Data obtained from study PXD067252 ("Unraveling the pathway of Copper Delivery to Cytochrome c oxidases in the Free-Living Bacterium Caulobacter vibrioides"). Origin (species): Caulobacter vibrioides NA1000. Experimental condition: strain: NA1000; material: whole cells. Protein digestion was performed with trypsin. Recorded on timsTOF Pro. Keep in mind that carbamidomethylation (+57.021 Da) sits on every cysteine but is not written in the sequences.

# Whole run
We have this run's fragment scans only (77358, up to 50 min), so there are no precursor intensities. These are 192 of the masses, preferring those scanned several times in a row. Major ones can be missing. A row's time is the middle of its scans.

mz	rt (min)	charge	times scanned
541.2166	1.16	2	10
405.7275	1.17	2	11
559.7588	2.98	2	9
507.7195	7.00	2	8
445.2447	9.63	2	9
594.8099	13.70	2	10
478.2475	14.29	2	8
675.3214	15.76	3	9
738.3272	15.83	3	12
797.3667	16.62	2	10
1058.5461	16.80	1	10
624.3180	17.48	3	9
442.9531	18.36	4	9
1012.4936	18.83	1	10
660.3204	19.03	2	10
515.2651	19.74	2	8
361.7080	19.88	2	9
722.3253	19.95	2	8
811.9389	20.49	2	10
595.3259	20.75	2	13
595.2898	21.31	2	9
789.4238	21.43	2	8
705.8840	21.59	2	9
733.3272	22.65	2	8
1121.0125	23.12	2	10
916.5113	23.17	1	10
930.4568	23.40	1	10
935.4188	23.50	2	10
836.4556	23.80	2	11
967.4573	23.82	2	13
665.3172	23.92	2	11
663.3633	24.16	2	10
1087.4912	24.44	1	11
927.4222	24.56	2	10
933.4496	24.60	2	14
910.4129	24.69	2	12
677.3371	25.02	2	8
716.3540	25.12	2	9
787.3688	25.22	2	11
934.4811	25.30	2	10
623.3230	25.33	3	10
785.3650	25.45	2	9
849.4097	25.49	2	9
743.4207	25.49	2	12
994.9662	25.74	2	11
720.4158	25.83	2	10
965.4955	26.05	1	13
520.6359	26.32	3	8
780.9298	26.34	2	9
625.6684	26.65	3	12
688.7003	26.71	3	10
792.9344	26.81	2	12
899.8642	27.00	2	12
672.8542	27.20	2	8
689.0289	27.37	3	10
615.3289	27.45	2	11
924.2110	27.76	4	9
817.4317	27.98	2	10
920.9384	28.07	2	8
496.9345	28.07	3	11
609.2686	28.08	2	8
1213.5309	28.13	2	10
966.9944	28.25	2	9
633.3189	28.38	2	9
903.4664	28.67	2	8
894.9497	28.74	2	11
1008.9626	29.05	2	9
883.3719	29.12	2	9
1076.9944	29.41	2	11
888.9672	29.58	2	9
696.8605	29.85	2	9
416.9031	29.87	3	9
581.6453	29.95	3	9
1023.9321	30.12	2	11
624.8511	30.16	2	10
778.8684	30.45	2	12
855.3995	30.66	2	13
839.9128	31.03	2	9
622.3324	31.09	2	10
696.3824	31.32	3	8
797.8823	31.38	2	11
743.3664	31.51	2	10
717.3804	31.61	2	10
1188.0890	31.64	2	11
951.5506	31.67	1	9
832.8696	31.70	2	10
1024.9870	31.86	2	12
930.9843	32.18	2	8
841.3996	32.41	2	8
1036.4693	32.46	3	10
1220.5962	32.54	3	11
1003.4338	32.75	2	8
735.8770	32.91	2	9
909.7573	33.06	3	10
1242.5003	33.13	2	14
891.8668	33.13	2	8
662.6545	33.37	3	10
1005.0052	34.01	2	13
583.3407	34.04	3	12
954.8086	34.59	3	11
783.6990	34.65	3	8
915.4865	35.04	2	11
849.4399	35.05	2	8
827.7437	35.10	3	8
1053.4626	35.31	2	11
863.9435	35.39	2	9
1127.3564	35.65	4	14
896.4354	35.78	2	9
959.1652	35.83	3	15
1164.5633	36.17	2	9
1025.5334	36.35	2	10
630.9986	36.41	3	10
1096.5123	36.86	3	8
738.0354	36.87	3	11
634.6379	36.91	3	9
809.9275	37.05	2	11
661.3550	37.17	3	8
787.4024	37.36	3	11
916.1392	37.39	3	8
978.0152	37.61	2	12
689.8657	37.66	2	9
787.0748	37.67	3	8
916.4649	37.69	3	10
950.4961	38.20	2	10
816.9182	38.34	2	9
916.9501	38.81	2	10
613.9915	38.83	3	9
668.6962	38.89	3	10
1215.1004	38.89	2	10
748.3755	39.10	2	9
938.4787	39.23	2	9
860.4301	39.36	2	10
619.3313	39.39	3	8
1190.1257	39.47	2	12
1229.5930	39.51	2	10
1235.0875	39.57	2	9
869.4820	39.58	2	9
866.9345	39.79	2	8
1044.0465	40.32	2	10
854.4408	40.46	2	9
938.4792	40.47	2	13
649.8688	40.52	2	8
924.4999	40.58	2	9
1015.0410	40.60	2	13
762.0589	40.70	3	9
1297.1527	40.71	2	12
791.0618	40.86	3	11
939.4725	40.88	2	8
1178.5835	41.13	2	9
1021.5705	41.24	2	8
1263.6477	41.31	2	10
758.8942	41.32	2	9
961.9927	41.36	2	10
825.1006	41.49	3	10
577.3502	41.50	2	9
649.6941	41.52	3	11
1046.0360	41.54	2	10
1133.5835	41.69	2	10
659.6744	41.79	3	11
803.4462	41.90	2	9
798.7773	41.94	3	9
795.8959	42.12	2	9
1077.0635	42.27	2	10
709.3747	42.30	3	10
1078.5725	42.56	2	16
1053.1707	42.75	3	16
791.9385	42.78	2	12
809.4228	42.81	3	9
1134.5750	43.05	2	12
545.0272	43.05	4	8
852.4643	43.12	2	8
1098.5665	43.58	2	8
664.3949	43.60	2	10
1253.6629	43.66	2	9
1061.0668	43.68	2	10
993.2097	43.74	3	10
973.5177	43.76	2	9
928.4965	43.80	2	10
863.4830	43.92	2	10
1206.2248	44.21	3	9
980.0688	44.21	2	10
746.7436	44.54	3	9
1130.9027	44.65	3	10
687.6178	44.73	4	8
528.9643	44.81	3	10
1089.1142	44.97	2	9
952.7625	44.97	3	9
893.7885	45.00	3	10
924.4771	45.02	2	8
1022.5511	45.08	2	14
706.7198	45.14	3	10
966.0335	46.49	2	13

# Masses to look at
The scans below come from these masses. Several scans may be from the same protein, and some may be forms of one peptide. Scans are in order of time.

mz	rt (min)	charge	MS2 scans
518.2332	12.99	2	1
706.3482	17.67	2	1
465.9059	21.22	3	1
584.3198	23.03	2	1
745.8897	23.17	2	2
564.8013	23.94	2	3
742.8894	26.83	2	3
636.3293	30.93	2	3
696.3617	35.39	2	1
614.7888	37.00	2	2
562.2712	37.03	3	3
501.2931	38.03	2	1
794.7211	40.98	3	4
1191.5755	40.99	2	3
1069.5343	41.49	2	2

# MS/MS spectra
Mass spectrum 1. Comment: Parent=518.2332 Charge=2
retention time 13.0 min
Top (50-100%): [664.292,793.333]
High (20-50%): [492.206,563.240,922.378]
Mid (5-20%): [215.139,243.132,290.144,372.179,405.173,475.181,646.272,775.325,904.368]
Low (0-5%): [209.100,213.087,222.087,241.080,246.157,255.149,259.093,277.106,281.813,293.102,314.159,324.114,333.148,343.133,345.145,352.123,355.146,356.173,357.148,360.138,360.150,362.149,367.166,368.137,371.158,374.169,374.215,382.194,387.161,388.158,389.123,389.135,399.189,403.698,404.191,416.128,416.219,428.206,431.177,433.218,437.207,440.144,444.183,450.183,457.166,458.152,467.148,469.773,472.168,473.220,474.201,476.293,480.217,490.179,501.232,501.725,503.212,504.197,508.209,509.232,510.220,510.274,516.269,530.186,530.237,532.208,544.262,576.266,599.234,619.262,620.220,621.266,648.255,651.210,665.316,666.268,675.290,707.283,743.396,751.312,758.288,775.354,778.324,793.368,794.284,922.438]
Leading candidate: LEETASDDR
Est. probability: 0.99
Not ruled out: none close
Protein: dITP/XTP pyrophosphatase (CC_0146, Q9ABS4)
Fragment ions:
ion	m/z
y7+	793.333
y6+	664.292
y5+	563.240
y4+	492.206
y8+	922.378
a2+	215.139
y2+	290.144
y7-H2O+	775.325
y3+	405.173
b2+	243.132
y6-H2O+	646.272
y8-H2O+	904.368
b3+	372.179
y4-NH3+	475.181
parent-H2O++	509.232
b4+	473.220
b5+	544.262
y3-H2O+	387.161
y4-H2O+	474.201
EET internal	360.138
EE internal	259.093
EETA internal	431.177
a5+	516.269

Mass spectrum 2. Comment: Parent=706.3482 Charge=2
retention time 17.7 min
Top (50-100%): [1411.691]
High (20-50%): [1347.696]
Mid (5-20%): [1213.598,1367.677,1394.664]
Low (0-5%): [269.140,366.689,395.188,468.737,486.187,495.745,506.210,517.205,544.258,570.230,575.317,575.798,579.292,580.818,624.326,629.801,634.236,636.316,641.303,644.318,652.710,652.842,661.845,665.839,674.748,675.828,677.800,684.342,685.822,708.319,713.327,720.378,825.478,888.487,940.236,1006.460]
Leading candidate: TPGHMEAIRPM[Oxidation]R
Est. probability: 0.70
Not ruled out: TPGHM[Oxidation]EAIRPMR 0.20
The site of the modification is ambiguous.
Protein: Cell shape-determining protein MreB (mreB, A0A0H3C7V4)
Fragment ions (top candidate):
ion	m/z
parent+	1411.691
y10+	1213.598
b5-H2O+	506.210
y4+	575.317
y7+	888.487

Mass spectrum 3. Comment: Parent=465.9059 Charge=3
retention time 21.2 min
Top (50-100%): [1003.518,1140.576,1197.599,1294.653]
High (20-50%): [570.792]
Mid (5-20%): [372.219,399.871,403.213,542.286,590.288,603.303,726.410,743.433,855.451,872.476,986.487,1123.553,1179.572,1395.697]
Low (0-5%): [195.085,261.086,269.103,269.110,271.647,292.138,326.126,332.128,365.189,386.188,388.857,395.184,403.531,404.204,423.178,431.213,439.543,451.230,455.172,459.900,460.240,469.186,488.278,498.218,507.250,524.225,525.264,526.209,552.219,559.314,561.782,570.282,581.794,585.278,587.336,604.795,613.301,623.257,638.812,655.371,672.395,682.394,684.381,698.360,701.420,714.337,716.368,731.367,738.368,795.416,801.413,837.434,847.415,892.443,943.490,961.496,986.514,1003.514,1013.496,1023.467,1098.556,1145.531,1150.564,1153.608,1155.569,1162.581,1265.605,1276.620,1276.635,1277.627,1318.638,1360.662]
Leading candidate: TPGHMEAIRPMR
Est. probability: 0.99
Not ruled out: none close
Protein: Cell shape-determining protein MreB (mreB, A0A0H3C7V4)
Fragment ions:
ion	m/z
y10+	1197.599
y9+	1140.576
y11+	1294.653
y8+	1003.518
y9++	570.792
y7+	872.476
y6+	743.433
y10+++	399.871
y3+	403.213
y8-NH3+	986.487
y6-NH3+	726.410
y4-NH3+	542.286
y7-NH3+	855.451
parent+	1395.697
y6++	372.219
y9-NH3+	1123.553
y3-NH3+	386.188
y5-NH3+	655.371
y11-NH3+	1277.627
GHM internal	326.126
y9-H2O++	561.782
y11-H2O+	1276.635
PGH internal	292.138
GHME internal	455.172
y5+	672.395
parent-H2O+++	459.900
PGHMEA internal	623.257
y4+	559.314
PGHM internal	423.178
b5+	524.225
y4-NH3++	271.647
HMEA internal	469.186
MEA internal	332.128

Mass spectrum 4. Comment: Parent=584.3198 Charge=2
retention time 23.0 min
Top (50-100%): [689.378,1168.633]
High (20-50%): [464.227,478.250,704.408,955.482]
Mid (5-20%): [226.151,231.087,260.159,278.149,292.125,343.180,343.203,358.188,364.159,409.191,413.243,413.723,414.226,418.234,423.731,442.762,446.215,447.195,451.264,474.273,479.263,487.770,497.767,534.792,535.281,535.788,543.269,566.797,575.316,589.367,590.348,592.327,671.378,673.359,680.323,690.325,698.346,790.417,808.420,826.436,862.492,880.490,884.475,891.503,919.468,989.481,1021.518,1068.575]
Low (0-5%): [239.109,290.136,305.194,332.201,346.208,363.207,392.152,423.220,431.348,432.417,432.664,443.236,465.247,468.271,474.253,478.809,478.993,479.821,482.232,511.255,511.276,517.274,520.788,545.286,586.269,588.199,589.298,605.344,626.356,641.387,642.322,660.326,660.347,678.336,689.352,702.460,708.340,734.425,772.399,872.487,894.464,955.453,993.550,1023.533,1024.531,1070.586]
Leading candidate: VLEHPKWMK
Est. probability: 0.99
Not ruled out: none close
Protein: Cell shape-determining protein MreB (mreB, A0A0H3C7V4)
Fragment ions:
ion	m/z
y5+	689.378
y7++	478.250
y7+	955.482
y3+	464.227
b6+	704.408
b4+	479.263
a4+	451.264
y6+	826.436
y8++	534.792
y6++ M+1	414.226
y6++	413.723
y8+	1068.575
y4+	592.327
y2+	278.149
parent-H2O++	575.316
EHP internal	364.159
b8+	1021.518
b8++	511.276
b7-H2O+	872.487

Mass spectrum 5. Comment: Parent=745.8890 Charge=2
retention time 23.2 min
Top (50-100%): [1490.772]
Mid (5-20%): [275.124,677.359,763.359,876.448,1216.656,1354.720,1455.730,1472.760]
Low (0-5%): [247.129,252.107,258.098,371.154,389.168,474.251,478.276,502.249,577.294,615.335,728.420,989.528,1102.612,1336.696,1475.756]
Leading candidate: HHNLLIGETTAER
Est. probability: 0.99
Not ruled out: none close
Protein: Cell shape-determining protein MreB (mreB, A0A0H3C7V4)
Fragment ions:
ion	m/z
parent+	1490.772
y12++	677.359
y11+	1216.656
y7+	763.359
y8+	876.448
b2+	275.124
y9+	989.528
b5+	615.335
y10+	1102.612
b4+	502.249
b6+	728.420
b3-H2O+	371.154
a2+	247.129
y12-NH3+	1336.696
y5+	577.294
b3+	389.168
HNLL internal	478.276

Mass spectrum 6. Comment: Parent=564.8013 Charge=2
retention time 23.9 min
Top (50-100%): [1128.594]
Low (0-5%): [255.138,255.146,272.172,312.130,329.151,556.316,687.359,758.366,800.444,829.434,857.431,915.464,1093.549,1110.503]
Leading candidate: GRDLMQGVPR
Est. probability: 0.99
Not ruled out: none close
Protein: Cell shape-determining protein MreB (mreB, A0A0H3C7V4)
Fragment ions:
ion	m/z
parent+	1128.594
b8+	857.431
y6+	687.359
y5+	556.316
a8+	829.434
y2-NH3+	255.146
y8+	915.464
b7+	758.366
y2+	272.172
y7+	800.444
b3-NH3+	312.130
b3+	329.151

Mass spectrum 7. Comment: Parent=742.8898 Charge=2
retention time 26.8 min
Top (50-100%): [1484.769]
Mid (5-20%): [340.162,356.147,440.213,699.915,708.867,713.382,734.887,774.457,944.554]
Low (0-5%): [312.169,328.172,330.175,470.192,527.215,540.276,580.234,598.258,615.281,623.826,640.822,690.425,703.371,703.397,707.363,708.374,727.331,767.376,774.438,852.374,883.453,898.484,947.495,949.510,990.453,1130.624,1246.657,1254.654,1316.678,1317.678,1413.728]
Leading candidate: APADGEGLSIDVKGR
Est. probability: 0.90
Not ruled out: none close
Protein: Cell shape-determining protein MreB (mreB, A0A0H3C7V4)
Fragment ions:
ion	m/z
parent+	1484.769
y9+	944.554
y14++	707.363
b7+	598.258
y7+	774.438
y13+ M+1	1317.678
b7-H2O+	580.234
y14+	1413.728
y11+	1130.624
y13+	1316.678

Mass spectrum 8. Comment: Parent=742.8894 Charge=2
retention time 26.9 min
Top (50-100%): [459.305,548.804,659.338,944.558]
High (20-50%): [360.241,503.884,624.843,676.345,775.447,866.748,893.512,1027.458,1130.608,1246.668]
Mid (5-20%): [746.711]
Leading candidate: APADGEGLSIDVKGR
Est. probability: 0.90
Not ruled out: none close
Protein: Cell shape-determining protein MreB (mreB, A0A0H3C7V4)
Fragment ions:
ion	m/z
y9+	944.558
y4+	459.305
y3+	360.241
y11+	1130.608

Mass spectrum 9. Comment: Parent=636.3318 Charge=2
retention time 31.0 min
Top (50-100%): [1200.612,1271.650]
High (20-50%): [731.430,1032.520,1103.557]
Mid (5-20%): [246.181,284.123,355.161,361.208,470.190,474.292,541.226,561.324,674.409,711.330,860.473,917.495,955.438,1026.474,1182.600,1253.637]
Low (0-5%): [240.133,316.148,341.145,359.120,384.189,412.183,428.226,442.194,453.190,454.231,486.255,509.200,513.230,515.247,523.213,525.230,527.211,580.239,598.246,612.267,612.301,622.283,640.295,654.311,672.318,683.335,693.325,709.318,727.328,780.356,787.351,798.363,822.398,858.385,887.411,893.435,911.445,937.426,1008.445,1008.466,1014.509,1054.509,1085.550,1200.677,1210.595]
Compared with scan 7, this peptide measures about 213.12 Da lighter. The peaks in common include that scan's b7+. Shifted by that mass: scan 7's y7+ to 561.324 (y5+ here), y9+ to 731.430 (y7+ here), y11+ to 917.495 (y9+ here), y13+ to 1103.557 (y11+ here), y14+ to 1200.612 (y12+ here).
Leading candidate: APADGEGLSIDVK
Est. probability: 0.99
Not ruled out: none close
Protein: Cell shape-determining protein MreB (mreB, A0A0H3C7V4)
Fragment ions:
ion	m/z
y12+	1200.612
parent+	1271.650
y11+	1103.557
y7+	731.430
y10+	1032.520
y9+	917.495
y5+	561.324
b11+	1026.474
y2+	246.181
b6+	541.226
y3+	361.208
b4+	355.161
PADGE internal	470.190
y12-H2O+	1182.600
PAD internal	284.123
y8+	860.473
b8+	711.330
y6+	674.409
y4+	474.292
b9+	798.363
b10-H2O+	893.435
b9-H2O+	780.356
a6+	513.230
PADG internal	341.145
y11-H2O+	1085.550
b3+	240.133
SID internal	316.148
a8+	683.335
b10+	911.445
PADGEG internal	527.211
b5+	412.183
b6-H2O+	523.213
b7+	598.246
y10-H2O+	1014.509
b8-H2O+	693.325
b11-H2O+	1008.466
a5+	384.189
b7-H2O+	580.239
DGEG internal	359.120

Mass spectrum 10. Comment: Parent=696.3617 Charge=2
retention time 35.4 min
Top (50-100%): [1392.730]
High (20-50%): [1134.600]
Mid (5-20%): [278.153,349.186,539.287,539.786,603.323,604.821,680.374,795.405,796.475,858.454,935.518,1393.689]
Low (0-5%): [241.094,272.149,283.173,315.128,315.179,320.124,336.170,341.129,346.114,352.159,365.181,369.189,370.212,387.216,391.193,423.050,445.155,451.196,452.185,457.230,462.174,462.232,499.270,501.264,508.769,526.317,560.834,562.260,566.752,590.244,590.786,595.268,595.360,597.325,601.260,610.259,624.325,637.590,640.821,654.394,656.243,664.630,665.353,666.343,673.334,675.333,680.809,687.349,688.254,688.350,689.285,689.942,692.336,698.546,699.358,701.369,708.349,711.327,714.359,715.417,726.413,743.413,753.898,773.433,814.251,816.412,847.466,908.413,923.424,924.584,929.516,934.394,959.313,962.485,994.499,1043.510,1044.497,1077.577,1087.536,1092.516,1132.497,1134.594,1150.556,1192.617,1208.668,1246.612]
Leading candidate: WAGPGKDFALAMK
Est. probability: 0.99
Not ruled out: none close
Protein: dITP/XTP pyrophosphatase (CC_0146, Q9ABS4)
Fragment ions:
ion	m/z
y11+	1134.600
y3+	349.186
y12++	603.323
y6+	680.374
y7+	795.405
y2+	278.153
y10++ M+1	539.786
y10++	539.287
b6+	597.325
parent-H2O++	687.349
y10+	1077.577

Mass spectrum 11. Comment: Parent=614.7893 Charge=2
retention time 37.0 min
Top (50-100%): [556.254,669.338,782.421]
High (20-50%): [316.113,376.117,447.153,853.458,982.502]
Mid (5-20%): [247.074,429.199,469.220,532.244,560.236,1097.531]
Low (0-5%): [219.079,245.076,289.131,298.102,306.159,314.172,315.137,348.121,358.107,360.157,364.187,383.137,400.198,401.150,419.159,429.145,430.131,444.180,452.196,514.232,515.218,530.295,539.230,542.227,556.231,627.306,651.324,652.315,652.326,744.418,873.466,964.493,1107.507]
Leading candidate: MDEAIISYMR
Est. probability: 0.99
Not ruled out: none close
Protein: Cell shape-determining protein MreB (mreB, A0A0H3C7V4)
Fragment ions:
ion	m/z
y5+	669.338
y4+	556.254
y6+	782.421
y7+	853.458
b4+	447.153
b3+	376.117
y8+	982.502
DEA internal	316.113
y9+	1097.531
b2+	247.074
b5+	560.236
y3+	469.220
DEAI internal	429.199
a5+	532.244
DE internal	245.076
y8-H2O+	964.493
y4-NH3+	539.230
b4-H2O+	429.145
a4+	419.159
y2-NH3+	289.131
y3-NH3+	452.196
y5-NH3+	652.315
a2+	219.079
y2+	306.159
a3+	348.121
b3-H2O+	358.107
DEA-H2O internal	298.102
b5-H2O+	542.227
EAI internal	314.172
y5-H2O+	651.324
ISY internal	364.187

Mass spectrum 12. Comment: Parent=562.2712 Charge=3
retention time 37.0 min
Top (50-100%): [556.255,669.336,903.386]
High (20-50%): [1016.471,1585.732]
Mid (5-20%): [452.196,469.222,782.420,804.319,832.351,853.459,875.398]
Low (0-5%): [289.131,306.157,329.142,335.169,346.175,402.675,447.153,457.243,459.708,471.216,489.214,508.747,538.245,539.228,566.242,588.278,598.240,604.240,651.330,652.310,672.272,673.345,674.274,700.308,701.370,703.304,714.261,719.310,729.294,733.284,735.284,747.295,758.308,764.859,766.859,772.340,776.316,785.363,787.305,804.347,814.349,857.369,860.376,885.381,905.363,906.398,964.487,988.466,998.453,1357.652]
Compared with scan 11, this peptide measures about 456.23 Da heavier. Shared peaks include that scan's y2+, y3+, y4+, y5+, y6+ and y7+. Moved by the same mass: scan 11's b2+ to 703.304 (b7+ here), b3+ to 832.351 (b8+ here), b4+ to 903.386 (b9+ here), b5+ to 1016.471 (b10+ here).
Leading candidate: VGGDKMDEAIISYMR
Est. probability: 0.99
Not ruled out: none close
Protein: Cell shape-determining protein MreB (mreB, A0A0H3C7V4)
Fragment ions:
ion	m/z
y4+	556.255
y5+	669.336
b9+	903.386
b10+	1016.471
y14+	1585.732
y3+	469.222
b8+	832.351
y6+	782.420
b9++	452.196
y7+	853.459
b7+	703.304
y5-NH3+	652.310
b9-H2O+	885.381
y5-H2O+	651.330
y4-NH3+	539.228
b5+	457.243
b10-H2O+	998.453
y13++	764.859
b6+	588.278
y4-H2O+	538.245
y2-NH3+	289.131
y2+	306.157
MDEA internal	447.153
b4+	329.142
y8-H2O+	964.487
y5++	335.169

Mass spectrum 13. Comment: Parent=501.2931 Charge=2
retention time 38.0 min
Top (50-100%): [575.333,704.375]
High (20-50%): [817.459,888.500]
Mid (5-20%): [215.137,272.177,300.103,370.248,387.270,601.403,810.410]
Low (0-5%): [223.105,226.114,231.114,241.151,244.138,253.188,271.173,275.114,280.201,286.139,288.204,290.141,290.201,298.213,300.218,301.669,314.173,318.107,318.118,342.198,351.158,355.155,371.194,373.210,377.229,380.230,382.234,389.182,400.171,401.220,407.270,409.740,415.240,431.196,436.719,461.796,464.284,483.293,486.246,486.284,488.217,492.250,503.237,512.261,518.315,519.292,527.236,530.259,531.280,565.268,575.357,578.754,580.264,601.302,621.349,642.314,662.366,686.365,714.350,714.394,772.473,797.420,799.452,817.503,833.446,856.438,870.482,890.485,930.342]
Leading candidate: LAIEGMVIR
Est. probability: 0.99
Not ruled out: none close
Protein: GntR family transcriptional regulator (CCNA_00928, A0A0H3C4Y8)
Fragment ions:
ion	m/z
y6+	704.375
y5+	575.333
y7+	817.459
y8+	888.500
y3+	387.270
y3-NH3+	370.248
y4+	518.315
y2+	288.204
b3+	298.213
b7+	714.394
y2-NH3+	271.173
AIEG internal	371.194
y8-H2O+	870.482
AIE internal	314.173
b3-H2O+	280.201
y6-H2O+	686.365
GMVI internal	401.220
IEGM internal	431.196
y7-H2O+	799.452

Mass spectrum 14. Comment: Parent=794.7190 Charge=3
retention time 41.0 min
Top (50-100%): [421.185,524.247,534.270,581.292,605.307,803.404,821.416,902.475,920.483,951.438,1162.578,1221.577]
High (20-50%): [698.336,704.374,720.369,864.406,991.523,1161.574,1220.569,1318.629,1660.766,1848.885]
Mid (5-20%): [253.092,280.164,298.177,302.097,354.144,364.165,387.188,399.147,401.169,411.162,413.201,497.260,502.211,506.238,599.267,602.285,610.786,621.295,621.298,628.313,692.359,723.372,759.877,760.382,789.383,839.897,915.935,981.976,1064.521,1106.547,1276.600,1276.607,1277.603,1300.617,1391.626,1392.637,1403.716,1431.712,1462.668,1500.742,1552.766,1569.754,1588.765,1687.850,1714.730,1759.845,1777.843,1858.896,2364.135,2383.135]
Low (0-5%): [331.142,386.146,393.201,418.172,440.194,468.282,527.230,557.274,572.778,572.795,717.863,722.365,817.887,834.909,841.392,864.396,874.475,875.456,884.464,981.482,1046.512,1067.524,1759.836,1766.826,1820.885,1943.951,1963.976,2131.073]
Leading candidate: DHTGLPVTVADDPLSCVALGCGK
Est. probability: 0.99
Not ruled out: none close
Protein: Cell shape-determining protein MreB (mreB, A0A0H3C7V4)
Fragment ions:
ion	m/z
y11++	581.292
y9+	951.438
y6+	605.307
y4+	421.185
b5+	524.247
b8+	821.416
b8-H2O+	803.404
b12+	1221.577
b9+	920.483
b9-H2O+	902.475
y5+	534.270
b13+	1318.629
b7+	720.369
y8+	864.406
b10+	991.523
y11+	1161.574
y7+	704.374
b18+	1848.885
b16-H2O+	1660.766
b11+	1106.547
y10+	1064.521
b14+	1431.712
y3+	364.165
b17+	1777.843
b13-H2O+	1300.617
b2+	253.092
b15-H2O+	1500.742
b4+	411.162
y14+	1462.668
b18-H2O++	915.935
a14+	1403.716
ADD internal	302.097
VADD internal	401.169
b5-H2O+	506.238
b12-H2O++	602.285
TVAD internal	387.188
PVT internal	298.177
PVT-H2O internal	280.164
y18+	1858.896
b6+	621.298
PLSCVA internal	628.313
DPLS internal	413.201
b15++ M+1	760.382
b15++	759.877
b16++	839.897
y12+	1276.600
y13+	1391.626
b3+	354.144
a18+	1820.885
b17-H2O+	1759.836
CVA internal	331.142
b19-H2O+	1943.951
PVTVA internal	468.282
y10-H2O+	1046.512
y11-NH3++	572.778
SCVA internal	418.172
PLSCV internal	557.274
b19++	981.482

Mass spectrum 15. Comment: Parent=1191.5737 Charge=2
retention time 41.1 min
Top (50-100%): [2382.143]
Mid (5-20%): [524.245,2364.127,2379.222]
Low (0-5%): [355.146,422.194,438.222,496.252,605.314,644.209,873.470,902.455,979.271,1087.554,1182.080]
Leading candidate: DHTGLPVTVADDPLSCVALGCGK
Est. probability: 0.60
Not ruled out: another sequence or form 0.40
Protein: Cell shape-determining protein MreB (mreB, A0A0H3C7V4), if the peptide is right
Fragment ions:
ion	m/z
parent+	2382.143
b5+	524.245
y6+	605.314
a5+	496.252

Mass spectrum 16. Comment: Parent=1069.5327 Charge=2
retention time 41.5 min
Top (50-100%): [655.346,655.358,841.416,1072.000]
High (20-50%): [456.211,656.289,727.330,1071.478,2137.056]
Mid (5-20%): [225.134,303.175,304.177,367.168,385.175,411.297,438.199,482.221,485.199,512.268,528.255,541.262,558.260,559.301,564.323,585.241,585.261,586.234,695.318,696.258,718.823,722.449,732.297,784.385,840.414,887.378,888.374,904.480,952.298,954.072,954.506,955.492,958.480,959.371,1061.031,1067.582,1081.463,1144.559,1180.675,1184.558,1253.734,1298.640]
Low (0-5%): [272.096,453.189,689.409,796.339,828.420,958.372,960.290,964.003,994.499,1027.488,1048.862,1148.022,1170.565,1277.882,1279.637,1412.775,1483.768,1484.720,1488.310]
Leading candidate: DPTAAEAACALLIGEPPSAQR
Est. probability: 0.99
Not ruled out: none close
Protein: GntR family transcriptional regulator (CCNA_00928, A0A0H3C4Y8)
Fragment ions:
ion	m/z
y8+	841.416
y6+	655.346
b7+	656.289
b8+	727.330
b5+	456.211
b11+	1071.478
y11+	1180.675
y10+	1067.582
y9+	954.506
b4+	385.175
y2+	303.175
parent-NH3++	1061.031
b4-H2O+	367.168
y7+	784.385
b6+	585.261
y5-NH3+	541.262
b12+	1184.558
b5-H2O+	438.199
ALLI internal	411.297
b13-H2O+	1279.637

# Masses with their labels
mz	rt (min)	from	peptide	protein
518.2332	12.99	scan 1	LEETASDDR	CC_0146
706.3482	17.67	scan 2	TPGHMEAIRPM[Oxidation]R (site uncertain)	mreB
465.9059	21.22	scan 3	TPGHMEAIRPMR	mreB
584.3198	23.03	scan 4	VLEHPKWMK	mreB
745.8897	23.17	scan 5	HHNLLIGETTAER	mreB
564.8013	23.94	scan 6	GRDLMQGVPR	mreB
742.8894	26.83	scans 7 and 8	APADGEGLSIDVKGR	mreB
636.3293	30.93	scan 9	APADGEGLSIDVK	mreB
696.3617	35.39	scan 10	WAGPGKDFALAMK	CC_0146
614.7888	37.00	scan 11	MDEAIISYMR	mreB
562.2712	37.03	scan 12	VGGDKMDEAIISYMR	mreB
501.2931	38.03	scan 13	LAIEGMVIR	GntR family transcriptional regulator (A0A0H3C4Y8)
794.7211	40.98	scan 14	DHTGLPVTVADDPLSCVALGCGK	mreB
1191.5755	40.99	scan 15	DHTGLPVTVADDPLSCVALGCGK (uncertain)	mreB, if the peptide is right
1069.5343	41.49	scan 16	DPTAAEAACALLIGEPPSAQR	GntR family transcriptional regulator (A0A0H3C4Y8)

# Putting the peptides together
- Scans 1 and 10: 2 peptides of dITP/XTP pyrophosphatase (CC_0146, Q9ABS4). These scans cover residues 88-100 and 106-114 of its 194 residues.
- Scans 2, 3, 4, 5, 6, 7, 8, 9, 11, 12 and 14: 9 peptides of Cell shape-determining protein MreB (mreB, A0A0H3C7V4). These scans cover residues 64-75, 186-200, 202-214, 224-246 and 308-339 of its 347 residues. Scan 15 may belong here too.
- Scans 13 and 16: 2 peptides of GntR family transcriptional regulator (CCNA_00928, A0A0H3C4Y8). These scans cover residues 65-73 and 203-223 of its 224 residues.